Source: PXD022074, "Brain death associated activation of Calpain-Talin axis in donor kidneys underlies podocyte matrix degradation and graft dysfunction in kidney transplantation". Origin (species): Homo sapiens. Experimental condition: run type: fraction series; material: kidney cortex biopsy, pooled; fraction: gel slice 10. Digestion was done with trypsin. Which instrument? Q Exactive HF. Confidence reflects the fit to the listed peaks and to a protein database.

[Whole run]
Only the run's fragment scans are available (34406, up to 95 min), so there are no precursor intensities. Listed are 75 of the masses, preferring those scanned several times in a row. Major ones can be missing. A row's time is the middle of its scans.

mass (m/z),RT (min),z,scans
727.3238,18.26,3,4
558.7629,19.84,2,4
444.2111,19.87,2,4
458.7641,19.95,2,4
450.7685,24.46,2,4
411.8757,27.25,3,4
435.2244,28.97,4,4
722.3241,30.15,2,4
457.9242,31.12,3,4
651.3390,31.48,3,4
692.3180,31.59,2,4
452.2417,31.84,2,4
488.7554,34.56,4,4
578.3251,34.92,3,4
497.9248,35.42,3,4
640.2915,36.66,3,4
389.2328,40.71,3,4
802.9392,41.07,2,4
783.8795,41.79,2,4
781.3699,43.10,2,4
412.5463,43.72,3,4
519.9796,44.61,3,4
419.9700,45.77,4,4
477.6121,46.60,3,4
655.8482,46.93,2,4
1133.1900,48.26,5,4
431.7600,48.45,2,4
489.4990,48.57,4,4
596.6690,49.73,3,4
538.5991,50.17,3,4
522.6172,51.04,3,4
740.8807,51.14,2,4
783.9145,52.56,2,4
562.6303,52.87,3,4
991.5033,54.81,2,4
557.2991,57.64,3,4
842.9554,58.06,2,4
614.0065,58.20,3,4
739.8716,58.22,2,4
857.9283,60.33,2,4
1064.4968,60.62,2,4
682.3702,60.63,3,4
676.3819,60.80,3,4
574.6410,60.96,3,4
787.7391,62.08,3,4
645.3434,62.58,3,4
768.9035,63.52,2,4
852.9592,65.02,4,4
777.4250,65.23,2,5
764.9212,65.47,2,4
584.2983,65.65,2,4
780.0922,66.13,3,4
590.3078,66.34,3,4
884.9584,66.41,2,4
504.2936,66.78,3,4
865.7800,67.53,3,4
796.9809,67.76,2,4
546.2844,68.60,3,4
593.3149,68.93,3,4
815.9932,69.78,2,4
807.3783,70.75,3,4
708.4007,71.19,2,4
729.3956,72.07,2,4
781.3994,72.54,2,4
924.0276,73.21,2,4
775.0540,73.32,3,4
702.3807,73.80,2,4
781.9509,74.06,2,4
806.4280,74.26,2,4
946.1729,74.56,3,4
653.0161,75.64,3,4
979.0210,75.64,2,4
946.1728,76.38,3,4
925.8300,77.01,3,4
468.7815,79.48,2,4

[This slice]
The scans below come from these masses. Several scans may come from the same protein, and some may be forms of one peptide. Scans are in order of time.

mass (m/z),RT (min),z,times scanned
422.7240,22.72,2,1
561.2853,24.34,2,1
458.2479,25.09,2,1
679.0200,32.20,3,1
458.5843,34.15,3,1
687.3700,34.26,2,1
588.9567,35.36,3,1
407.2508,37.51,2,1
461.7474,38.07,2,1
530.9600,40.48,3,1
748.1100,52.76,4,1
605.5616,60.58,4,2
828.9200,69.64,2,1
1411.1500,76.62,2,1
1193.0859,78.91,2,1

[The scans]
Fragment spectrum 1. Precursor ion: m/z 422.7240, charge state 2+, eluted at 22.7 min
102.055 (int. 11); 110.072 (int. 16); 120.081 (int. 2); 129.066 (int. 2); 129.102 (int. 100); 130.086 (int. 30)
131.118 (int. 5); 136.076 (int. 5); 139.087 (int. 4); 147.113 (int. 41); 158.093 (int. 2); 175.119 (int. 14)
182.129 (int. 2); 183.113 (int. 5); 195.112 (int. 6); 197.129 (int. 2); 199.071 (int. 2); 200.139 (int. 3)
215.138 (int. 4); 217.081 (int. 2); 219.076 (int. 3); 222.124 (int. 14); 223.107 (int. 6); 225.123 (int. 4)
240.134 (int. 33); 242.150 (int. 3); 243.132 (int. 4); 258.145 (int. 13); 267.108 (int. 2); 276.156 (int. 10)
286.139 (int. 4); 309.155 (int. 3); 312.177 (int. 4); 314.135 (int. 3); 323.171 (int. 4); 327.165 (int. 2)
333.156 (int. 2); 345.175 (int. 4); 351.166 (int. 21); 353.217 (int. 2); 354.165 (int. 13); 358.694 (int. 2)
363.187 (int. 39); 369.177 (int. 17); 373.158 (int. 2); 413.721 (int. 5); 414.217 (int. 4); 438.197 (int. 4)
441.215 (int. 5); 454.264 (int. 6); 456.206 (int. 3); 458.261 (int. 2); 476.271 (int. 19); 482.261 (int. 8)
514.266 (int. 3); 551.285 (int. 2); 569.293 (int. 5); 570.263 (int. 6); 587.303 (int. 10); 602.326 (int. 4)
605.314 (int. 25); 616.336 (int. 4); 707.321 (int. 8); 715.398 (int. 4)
Identified fragments:
| m/z | ion |
|---|---|
| 147.113 | y1 |
| 276.156 | y2 |
| 363.187 | y3 |
| 476.271 | y4 |
| 605.314 | y5 |
| 240.134 | b2 |
| 369.177 | b3 |
| 482.261 | b4 |
| 569.293 | b5 |
| 129.102 | y1-H2O |
| 130.086 | y1-NH3 |
| 258.145 | y2-H2O |
| 345.175 | y3-H2O |
| 458.261 | y4-H2O |
| 587.303 | y5-H2O |
| 715.398 | y6-H2O |
| 358.694 | y6-NH3^2+ |
| 222.124 | b2-H2O |
| 223.107 | b2-NH3 |
| 351.166 | b3-H2O |
| 551.285 | b5-H2O |
| 454.264 | a4 |
| 413.721 | parent-H2O^2+ |
| 199.071 | int(SE-H2O) |
| 215.138 | int(EL-CO) |
| 217.081 | int(SE) |
| 225.123 | int(EL-H2O) |
| 243.132 | int(EL) |
| 102.055 | imm(E) |
What it could be:
1. (pyro)-QKELSEK - very strong

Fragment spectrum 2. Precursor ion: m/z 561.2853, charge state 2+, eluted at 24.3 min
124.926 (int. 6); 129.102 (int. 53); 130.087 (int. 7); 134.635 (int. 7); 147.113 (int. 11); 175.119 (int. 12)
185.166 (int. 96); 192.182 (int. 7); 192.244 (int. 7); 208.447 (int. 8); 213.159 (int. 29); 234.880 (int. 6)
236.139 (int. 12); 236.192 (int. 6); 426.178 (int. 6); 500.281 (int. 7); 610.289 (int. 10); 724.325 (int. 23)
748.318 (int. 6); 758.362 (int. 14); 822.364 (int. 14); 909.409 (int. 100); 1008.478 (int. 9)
Identified fragments:
| m/z | ion |
|---|---|
| 147.113 | y1 |
| 610.289 | y6 |
| 724.325 | y7 |
| 909.409 | y9 |
| 1008.478 | y10 |
| 213.159 | b2 |
| 129.102 | y1-H2O |
| 130.087 | y1-NH3 |
| 185.166 | a2 |
What it could be:
1. IVGQNSGTSMK - very strong

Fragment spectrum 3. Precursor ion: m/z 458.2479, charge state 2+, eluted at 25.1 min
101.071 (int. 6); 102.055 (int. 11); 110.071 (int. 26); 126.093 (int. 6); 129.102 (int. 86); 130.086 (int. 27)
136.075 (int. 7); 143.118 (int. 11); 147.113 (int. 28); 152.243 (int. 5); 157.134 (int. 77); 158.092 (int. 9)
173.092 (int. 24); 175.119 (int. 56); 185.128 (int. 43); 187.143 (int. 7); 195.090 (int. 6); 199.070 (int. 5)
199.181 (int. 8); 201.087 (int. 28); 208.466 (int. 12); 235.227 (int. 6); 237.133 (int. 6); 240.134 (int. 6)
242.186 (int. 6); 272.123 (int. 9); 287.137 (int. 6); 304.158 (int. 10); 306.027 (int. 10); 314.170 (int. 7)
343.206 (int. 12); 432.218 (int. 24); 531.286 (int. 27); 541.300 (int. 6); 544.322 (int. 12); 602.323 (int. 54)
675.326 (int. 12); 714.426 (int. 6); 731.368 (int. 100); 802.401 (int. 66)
Identified fragments:
| m/z | ion |
|---|---|
| 175.119 | y1 |
| 304.158 | y2 |
| 432.218 | y3 |
| 531.286 | y4 |
| 602.323 | y5 |
| 731.368 | y6 |
| 802.401 | y7 |
| 185.128 | b2 |
| 314.170 | b3 |
| 158.092 | y1-NH3 |
| 287.137 | y2-NH3 |
| 157.134 | a2 |
| 173.092 | int(AE-CO) |
| 201.087 | int(AE) |
| 272.123 | int(AEA) |
| 101.071 | imm(Q) |
| 102.055 | imm(E) |
What it could be:
1. LAEAVQER - very strong

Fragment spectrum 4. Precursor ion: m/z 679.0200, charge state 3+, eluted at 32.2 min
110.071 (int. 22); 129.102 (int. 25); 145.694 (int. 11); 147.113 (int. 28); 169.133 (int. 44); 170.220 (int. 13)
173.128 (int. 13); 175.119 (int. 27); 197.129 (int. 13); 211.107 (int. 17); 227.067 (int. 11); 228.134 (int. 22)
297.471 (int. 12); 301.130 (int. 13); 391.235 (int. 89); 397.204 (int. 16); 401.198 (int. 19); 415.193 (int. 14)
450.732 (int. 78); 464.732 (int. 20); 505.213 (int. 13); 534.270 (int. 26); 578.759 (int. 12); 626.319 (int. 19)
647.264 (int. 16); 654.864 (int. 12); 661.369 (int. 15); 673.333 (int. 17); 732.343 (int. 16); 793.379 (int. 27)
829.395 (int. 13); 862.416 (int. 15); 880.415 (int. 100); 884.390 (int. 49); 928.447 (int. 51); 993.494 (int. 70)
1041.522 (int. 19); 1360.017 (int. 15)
Identified fragments:
| m/z | ion |
|---|---|
| 147.113 | y1 |
| 397.204 | y3 |
| 534.270 | y4 |
| 793.379 | y7 |
| 880.415 | y8 |
| 993.494 | y9 |
| 228.134 | b2 |
| 732.343 | b6 |
| 829.395 | b7 |
| 415.193 | b7^2+ |
| 928.447 | b8 |
| 464.732 | b8^2+ |
| 1041.522 | b9 |
| 129.102 | y1-H2O |
| 862.416 | y8-H2O |
| 211.107 | b2-NH3 |
| 169.133 | int(PV-CO) |
| 197.129 | int(PV) |
| 301.130 | int(HY) |
| 110.071 | imm(H) |
What it could be:
1. VQDKTC(cam)PVIISSTAHYSK picked at isotope +1 - very strong

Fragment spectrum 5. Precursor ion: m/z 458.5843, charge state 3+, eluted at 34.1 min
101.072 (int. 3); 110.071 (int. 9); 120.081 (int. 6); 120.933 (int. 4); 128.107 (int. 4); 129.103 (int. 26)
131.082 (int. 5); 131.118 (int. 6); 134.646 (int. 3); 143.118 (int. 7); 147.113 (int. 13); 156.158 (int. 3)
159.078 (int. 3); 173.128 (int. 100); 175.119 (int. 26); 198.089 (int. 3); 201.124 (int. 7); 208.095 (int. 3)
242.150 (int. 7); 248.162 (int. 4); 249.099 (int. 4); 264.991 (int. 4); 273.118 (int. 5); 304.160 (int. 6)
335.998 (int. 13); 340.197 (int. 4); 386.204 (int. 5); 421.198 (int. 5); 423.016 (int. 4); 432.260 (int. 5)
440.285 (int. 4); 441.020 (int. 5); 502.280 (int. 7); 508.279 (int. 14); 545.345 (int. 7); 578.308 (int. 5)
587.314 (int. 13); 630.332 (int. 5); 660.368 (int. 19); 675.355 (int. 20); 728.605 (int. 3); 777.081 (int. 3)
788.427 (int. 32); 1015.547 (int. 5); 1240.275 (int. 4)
Identified fragments:
| m/z | ion |
|---|---|
| 175.119 | y1 |
| 304.160 | y2 |
| 432.260 | y3 |
| 545.345 | y4 |
| 660.368 | y5 |
| 788.427 | y6 |
| 1015.547 | y9 |
| 508.279 | y9^2+ |
| 587.314 | y11^2+ |
| 201.124 | b2 |
| 386.204 | y6-NH3^2+ |
| 578.308 | y11-H2O^2+ |
| 173.128 | a2 |
| 131.082 | int(GT-CO) |
| 159.078 | int(GT) |
| 242.150 | int(IQ) |
| 273.118 | int(GTGG) |
| 101.072 | imm(Q) |
What it could be:
1. SIGTGGIQDLKER - very strong

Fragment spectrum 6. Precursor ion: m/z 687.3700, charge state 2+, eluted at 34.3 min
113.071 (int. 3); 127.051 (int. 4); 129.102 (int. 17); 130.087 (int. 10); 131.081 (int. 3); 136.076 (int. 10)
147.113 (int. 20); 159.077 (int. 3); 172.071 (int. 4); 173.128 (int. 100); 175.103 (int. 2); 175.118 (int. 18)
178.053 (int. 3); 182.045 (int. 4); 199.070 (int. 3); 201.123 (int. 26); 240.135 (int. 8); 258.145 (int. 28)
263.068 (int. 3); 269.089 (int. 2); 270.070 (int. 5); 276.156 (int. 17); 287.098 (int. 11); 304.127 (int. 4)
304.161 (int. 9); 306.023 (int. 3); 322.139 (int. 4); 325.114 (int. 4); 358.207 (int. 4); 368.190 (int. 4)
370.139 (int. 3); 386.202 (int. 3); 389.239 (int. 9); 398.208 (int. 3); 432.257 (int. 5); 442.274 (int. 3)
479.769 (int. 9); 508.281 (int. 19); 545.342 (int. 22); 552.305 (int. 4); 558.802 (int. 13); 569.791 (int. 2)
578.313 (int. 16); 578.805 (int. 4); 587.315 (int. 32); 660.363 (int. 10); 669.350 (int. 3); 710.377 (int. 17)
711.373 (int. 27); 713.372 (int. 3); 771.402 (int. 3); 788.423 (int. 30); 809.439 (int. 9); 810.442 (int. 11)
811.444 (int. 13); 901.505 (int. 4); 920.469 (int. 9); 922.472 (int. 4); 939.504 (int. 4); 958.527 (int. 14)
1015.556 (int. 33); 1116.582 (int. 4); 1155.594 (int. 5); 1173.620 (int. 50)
The same neutral mass as scan 5, at another charge and at about the same time. Shared peaks include scan 5's y2, y3, y4, y5, y6, y9, y9^2+ and y11^2+.
Identified fragments:
| m/z | ion |
|---|---|
| 175.118 | y1 |
| 304.161 | y2 |
| 432.257 | y3 |
| 545.342 | y4 |
| 660.363 | y5 |
| 788.423 | y6 |
| 901.505 | y7 |
| 958.527 | y8 |
| 479.769 | y8^2+ |
| 1015.556 | y9 |
| 508.281 | y9^2+ |
| 1116.582 | y10 |
| 558.802 | y10^2+ |
| 1173.620 | y11 |
| 587.315 | y11^2+ |
| 201.123 | b2 |
| 258.145 | b3 |
| 771.402 | y6-NH3 |
| 386.202 | y6-NH3^2+ |
| 1155.594 | y11-H2O |
| 578.313 | y11-H2O^2+ |
| 578.805 | y11-NH3^2+ |
| 240.135 | b3-H2O |
| 398.208 | b5-H2O |
| 173.128 | a2 |
| 131.081 | int(GT-CO) |
| 159.077 | int(GT) |
What it could be:
1. SIGTGGIQDLKER - very strong
Probable second peptide in the scan: GNDM(ox)QVGTYIEK/2 at m/z 685.82, with y1 147.113, b2 172.071, y2 276.156, b3 287.098, y3 389.239, y4 552.305, y7 809.439

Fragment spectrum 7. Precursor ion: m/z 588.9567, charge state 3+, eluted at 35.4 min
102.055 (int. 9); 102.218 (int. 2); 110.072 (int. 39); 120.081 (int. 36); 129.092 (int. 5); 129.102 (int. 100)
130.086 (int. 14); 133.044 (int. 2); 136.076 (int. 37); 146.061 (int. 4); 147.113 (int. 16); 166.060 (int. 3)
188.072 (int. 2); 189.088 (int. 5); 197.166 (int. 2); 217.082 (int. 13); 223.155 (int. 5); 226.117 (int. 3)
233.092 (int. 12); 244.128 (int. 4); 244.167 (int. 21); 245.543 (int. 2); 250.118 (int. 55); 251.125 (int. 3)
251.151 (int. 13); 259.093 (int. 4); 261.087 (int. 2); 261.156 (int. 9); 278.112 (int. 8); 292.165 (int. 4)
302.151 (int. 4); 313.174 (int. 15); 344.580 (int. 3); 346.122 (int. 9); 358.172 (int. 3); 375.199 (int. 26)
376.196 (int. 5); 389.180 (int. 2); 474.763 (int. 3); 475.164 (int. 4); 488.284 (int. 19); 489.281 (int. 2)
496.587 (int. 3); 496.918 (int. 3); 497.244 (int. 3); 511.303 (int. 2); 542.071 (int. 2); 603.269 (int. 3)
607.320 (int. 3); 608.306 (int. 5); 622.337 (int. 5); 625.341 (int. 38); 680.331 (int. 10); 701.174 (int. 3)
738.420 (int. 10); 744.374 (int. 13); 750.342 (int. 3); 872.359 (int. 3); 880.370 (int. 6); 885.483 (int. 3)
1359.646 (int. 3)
Identified fragments:
| m/z | ion |
|---|---|
| 147.113 | y1 |
| 261.156 | y2 |
| 375.199 | y3 |
| 488.284 | y4 |
| 625.341 | y5 |
| 313.174 | y5^2+ |
| 738.420 | y6 |
| 885.483 | y7 |
| 1359.646 | y11 |
| 680.331 | y11^2+ |
| 744.374 | y12^2+ |
| 496.587 | y12^3+ |
| 278.112 | b2 |
| 880.370 | b7 |
| 129.102 | y1-H2O |
| 130.086 | y1-NH3 |
| 244.128 | y2-NH3 |
| 358.172 | y3-NH3 |
| 608.306 | y5-NH3 |
| 261.087 | b2-NH3 |
| 389.180 | b3-NH3 |
| 250.118 | a2 |
| 189.088 | int(SE-CO) |
| 217.082 | int(SE) |
| 223.155 | int(IH-CO) |
| 251.151 | int(IH) |
| 259.093 | int(EE) |
| 292.165 | int(YK) |
| 346.122 | int(SEE) |
| 475.164 | int(SEEE) |
| 511.303 | int(FIHI) |
| 102.055 | imm(E) |
| 110.072 | imm(H) |
| 120.081 | imm(F) |
| 136.076 | imm(Y) |
| 496.918 | y12^3+ isotope |
What it could be:
1. NYKSEEEFIHINNK - very strong

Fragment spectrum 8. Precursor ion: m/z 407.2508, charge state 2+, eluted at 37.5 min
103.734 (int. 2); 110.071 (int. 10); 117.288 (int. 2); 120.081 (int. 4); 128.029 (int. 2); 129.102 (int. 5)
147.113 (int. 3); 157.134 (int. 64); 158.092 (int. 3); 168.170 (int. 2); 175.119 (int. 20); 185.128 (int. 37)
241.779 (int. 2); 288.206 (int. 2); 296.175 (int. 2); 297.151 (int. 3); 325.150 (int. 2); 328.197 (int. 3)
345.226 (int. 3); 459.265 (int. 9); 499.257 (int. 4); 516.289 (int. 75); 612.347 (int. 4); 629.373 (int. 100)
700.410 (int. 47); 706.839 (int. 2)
Identified fragments:
| m/z | ion |
|---|---|
| 175.119 | y1 |
| 288.206 | y2 |
| 345.226 | y3 |
| 459.265 | y4 |
| 516.289 | y5 |
| 629.373 | y6 |
| 700.410 | y7 |
| 185.128 | b2 |
| 158.092 | y1-NH3 |
| 328.197 | y3-NH3 |
| 499.257 | y5-NH3 |
| 612.347 | y6-NH3 |
| 157.134 | a2 |
What it could be:
1. LALGNGLR - very strong

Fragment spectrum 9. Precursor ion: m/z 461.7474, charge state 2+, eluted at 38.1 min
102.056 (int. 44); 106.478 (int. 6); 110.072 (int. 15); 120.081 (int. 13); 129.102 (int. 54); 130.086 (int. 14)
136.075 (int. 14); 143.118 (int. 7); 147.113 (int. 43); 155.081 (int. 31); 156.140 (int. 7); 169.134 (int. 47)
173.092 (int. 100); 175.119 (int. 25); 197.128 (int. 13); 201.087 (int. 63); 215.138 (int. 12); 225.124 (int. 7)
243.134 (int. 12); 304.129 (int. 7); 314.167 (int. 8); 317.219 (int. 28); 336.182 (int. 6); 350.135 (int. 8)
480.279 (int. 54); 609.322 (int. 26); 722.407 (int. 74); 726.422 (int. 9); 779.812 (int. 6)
Identified fragments:
| m/z | ion |
|---|---|
| 147.113 | y1 |
| 317.219 | y3 |
| 480.279 | y4 |
| 609.322 | y5 |
| 722.407 | y6 |
| 201.087 | b2 |
| 314.167 | b3 |
| 129.102 | y1-H2O |
| 130.086 | y1-NH3 |
| 173.092 | a2 |
| 215.138 | int(EL-CO) |
| 225.124 | int(EL-H2O) |
| 243.134 | int(EL) |
| 350.135 | int(EYG) |
| 102.056 | imm(E) |
| 136.075 | imm(Y) |
What it could be:
1. AELEYGLK - very strong

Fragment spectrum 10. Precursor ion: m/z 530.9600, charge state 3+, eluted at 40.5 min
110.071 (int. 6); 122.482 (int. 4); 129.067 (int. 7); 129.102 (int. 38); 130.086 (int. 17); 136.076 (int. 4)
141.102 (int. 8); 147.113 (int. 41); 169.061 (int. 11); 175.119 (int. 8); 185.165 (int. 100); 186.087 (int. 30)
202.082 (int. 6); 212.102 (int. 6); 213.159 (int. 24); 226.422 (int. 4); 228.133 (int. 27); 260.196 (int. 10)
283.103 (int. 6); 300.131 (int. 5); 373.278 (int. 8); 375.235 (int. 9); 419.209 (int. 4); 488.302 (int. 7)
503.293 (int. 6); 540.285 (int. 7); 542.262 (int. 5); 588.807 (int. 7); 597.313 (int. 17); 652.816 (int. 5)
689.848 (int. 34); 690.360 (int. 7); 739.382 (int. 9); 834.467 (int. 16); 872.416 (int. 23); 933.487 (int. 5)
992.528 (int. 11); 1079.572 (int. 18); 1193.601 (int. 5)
Relative to scan 2, the neutral mass is about 469.30 Da heavier. The peaks in common include scan 2's b2 and y1. Moved by the same mass: scan 2's y6 to 1079.572 (y10 here), y7 to 1193.601 (y11 here).
Identified fragments:
| m/z | ion |
|---|---|
| 147.113 | y1 |
| 260.196 | y2 |
| 373.278 | y3 |
| 488.302 | y4 |
| 834.467 | y7 |
| 992.528 | y9 |
| 1079.572 | y10 |
| 540.285 | y10^2+ |
| 1193.601 | y11 |
| 597.313 | y11^2+ |
| 689.848 | y13^2+ |
| 739.382 | y14^2+ |
| 213.159 | b2 |
| 129.102 | y1-H2O |
| 130.086 | y1-NH3 |
| 588.807 | y11-NH3^2+ |
| 652.816 | y12-NH3^2+ |
| 185.165 | a2 |
| 186.087 | int(GQ) |
| 202.082 | int(NS) |
What it could be:
1. IVGQNSGTSMKDLLK - strong

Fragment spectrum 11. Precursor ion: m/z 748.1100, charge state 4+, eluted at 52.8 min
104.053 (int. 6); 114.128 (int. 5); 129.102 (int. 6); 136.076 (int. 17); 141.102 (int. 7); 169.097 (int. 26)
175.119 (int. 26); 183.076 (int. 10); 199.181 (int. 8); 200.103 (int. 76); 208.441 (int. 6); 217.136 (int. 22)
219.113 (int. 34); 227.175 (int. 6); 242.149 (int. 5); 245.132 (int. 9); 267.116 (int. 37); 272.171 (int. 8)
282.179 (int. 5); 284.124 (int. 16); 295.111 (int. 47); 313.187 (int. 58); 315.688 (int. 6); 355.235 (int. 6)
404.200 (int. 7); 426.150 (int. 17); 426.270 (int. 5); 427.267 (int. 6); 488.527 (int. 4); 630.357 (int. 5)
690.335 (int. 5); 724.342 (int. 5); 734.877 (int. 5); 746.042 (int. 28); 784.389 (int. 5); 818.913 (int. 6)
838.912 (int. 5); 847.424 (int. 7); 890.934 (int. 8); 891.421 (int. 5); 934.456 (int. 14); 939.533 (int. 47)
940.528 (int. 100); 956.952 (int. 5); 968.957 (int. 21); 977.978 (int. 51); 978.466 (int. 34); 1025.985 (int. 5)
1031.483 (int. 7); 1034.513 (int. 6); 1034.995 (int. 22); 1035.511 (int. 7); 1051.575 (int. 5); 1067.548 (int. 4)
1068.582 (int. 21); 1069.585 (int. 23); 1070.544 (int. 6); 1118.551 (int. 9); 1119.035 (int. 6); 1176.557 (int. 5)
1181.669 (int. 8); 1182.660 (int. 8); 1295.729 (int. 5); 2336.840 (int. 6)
Identified fragments: no assignments
What it could be: no confident match

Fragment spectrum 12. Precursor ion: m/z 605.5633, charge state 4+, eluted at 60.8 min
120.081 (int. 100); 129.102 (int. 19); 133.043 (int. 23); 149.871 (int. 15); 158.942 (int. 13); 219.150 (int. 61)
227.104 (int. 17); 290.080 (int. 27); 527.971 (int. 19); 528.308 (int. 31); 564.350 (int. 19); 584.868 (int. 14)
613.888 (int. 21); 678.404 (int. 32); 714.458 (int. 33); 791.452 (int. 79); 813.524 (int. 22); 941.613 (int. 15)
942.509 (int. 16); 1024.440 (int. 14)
Identified fragments:
| m/z | ion |
|---|---|
| 714.458 | y6 |
| 813.524 | y7 |
| 941.613 | y8 |
| 564.350 | y10^2+ |
| 613.888 | y11^2+ |
| 678.404 | y12^2+ |
| 791.452 | y14^2+ |
| 527.971 | y14^3+ |
| 942.509 | y18^2+ |
| 219.150 | a2 |
| 227.104 | int(PE) |
| 290.080 | int(C(cam)E) |
| 120.081 | imm(F) |
| 133.043 | imm(C(cam)) |
| 528.308 | y14^3+ isotope |
What it could be:
1. VFC(cam)ESGASPEEVADKVLNAIKR - strong

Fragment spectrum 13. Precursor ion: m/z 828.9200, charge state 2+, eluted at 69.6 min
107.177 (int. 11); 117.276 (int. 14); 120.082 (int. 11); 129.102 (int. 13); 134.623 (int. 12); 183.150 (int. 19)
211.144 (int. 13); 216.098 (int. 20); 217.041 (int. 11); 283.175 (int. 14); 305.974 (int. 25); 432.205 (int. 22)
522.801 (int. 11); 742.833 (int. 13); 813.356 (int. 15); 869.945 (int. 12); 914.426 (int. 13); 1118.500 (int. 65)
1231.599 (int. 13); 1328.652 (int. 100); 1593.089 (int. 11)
Identified fragments:
| m/z | ion |
|---|---|
| 432.205 | y3 |
| 914.426 | y7 |
| 1118.500 | y9 |
| 1231.599 | y10 |
| 1328.652 | y11 |
| 216.098 | b3 |
| 183.150 | int(LP-CO) |
| 211.144 | int(LP) |
| 120.082 | imm(F) |
What it could be:
1. GASLPLGFTFSFPC(cam)R - strong

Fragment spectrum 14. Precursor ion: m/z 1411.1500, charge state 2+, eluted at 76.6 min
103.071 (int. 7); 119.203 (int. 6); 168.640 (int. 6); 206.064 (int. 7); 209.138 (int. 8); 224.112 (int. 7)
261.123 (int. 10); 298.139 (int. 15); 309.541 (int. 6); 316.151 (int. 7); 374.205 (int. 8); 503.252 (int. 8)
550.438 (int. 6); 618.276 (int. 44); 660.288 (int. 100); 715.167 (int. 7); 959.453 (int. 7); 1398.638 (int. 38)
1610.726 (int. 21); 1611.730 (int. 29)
Identified fragments:
| m/z | ion |
|---|---|
| 660.288 | y5 |
| 959.453 | y7 |
| 1610.726 | y13 |
| 316.151 | b3 |
| 298.139 | b3-H2O |
| 261.123 | int(YP) |
| 374.205 | int(LYP) |
| 503.252 | int(PYLE) |
| 618.276 | int(PYLED) |
| 1611.730 | y13 isotope |
What it could be:
1. DSLYPYLEDIPDPEVNWIPC(cam)NNR picked at isotope +2 - weak

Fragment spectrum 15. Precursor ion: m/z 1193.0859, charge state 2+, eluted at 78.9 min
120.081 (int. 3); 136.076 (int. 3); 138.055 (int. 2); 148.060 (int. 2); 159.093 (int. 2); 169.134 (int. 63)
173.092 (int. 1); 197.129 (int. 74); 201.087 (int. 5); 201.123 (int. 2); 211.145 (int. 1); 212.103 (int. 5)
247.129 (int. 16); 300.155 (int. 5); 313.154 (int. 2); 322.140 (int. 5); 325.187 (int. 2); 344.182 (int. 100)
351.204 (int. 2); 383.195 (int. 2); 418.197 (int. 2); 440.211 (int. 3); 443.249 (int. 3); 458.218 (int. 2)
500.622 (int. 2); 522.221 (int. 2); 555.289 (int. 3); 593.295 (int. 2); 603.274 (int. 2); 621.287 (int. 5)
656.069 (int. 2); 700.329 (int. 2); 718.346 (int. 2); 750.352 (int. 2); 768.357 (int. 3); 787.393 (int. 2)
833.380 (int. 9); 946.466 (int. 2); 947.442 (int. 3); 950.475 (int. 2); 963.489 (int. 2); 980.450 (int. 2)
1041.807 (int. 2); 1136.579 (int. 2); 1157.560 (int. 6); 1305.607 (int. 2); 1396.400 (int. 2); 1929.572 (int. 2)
Identified fragments:
| m/z | ion |
|---|---|
| 148.060 | y1 |
| 247.129 | y2 |
| 344.182 | y3 |
| 443.249 | y4 |
| 201.087 | b2 |
| 300.155 | b3 |
| 621.287 | b6 |
| 768.357 | b7 |
| 383.195 | b4-H2O |
| 440.211 | b5-H2O |
| 603.274 | b6-H2O |
| 750.352 | b7-H2O |
| 173.092 | a2 |
| 593.295 | a6 |
| 169.134 | int(VP-CO) |
| 197.129 | int(VP) |
| 201.123 | int(VT) |
| 211.145 | int(PL) |
| 322.140 | int(TGY) |
| 555.289 | int(PLGTW) |
| 120.081 | imm(F) |
| 136.076 | imm(Y) |
| 159.093 | imm(W) |
What it could be:
1. AEVTGYFPLGTWYDLQTVPVE - very strong

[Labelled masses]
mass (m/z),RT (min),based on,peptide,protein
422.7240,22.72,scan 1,(pyro)-QKELSEK,KARS1 (or a close relative)
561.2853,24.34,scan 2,IVGQNSGTSMK,THNSL1
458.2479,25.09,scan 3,LAEAVQER,METTL13
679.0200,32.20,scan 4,VQDKTC(cam)PVIISSTAHYSK picked at isotope +1,THNSL1
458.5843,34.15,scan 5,SIGTGGIQDLKER,EXOC5
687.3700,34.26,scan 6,SIGTGGIQDLKER,EXOC5
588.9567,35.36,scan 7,NYKSEEEFIHINNK,KARS1
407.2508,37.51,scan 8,LALGNGLR,SLC27A2 (or a close relative)
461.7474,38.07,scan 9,AELEYGLK,HKDC1
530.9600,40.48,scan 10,IVGQNSGTSMKDLLK,THNSL1
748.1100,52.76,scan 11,no label,-
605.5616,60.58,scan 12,VFC(cam)ESGASPEEVADKVLNAIKR,THNSL1
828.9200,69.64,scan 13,GASLPLGFTFSFPC(cam)R,HKDC1
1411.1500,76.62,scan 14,DSLYPYLEDIPDPEVNWIPC(cam)NNR picked at isotope +2 (uncertain),"VNN1, if the peptide is right"
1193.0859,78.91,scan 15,AEVTGYFPLGTWYDLQTVPVE,GAA

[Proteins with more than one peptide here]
- Scans 1 and 7: 2 peptides of Lysine--tRNA ligase (KARS1, Q15046). These scans cover residues 40-46 and 162-175 of its 597 residues. 1 of the peptides could also come from a close relative.
- Scans 2, 4, 10 and 12: 4 peptides of Threonine synthase-like 1 (THNSL1, Q8IYQ7). These scans cover residues 173-187, 201-222 and 653-670 of its 743 residues.
- Scans 9 and 13: 2 peptides of Hexokinase HKDC1 (HKDC1, Q2TB90). These scans cover residues 493-500 and 592-606 of its 917 residues.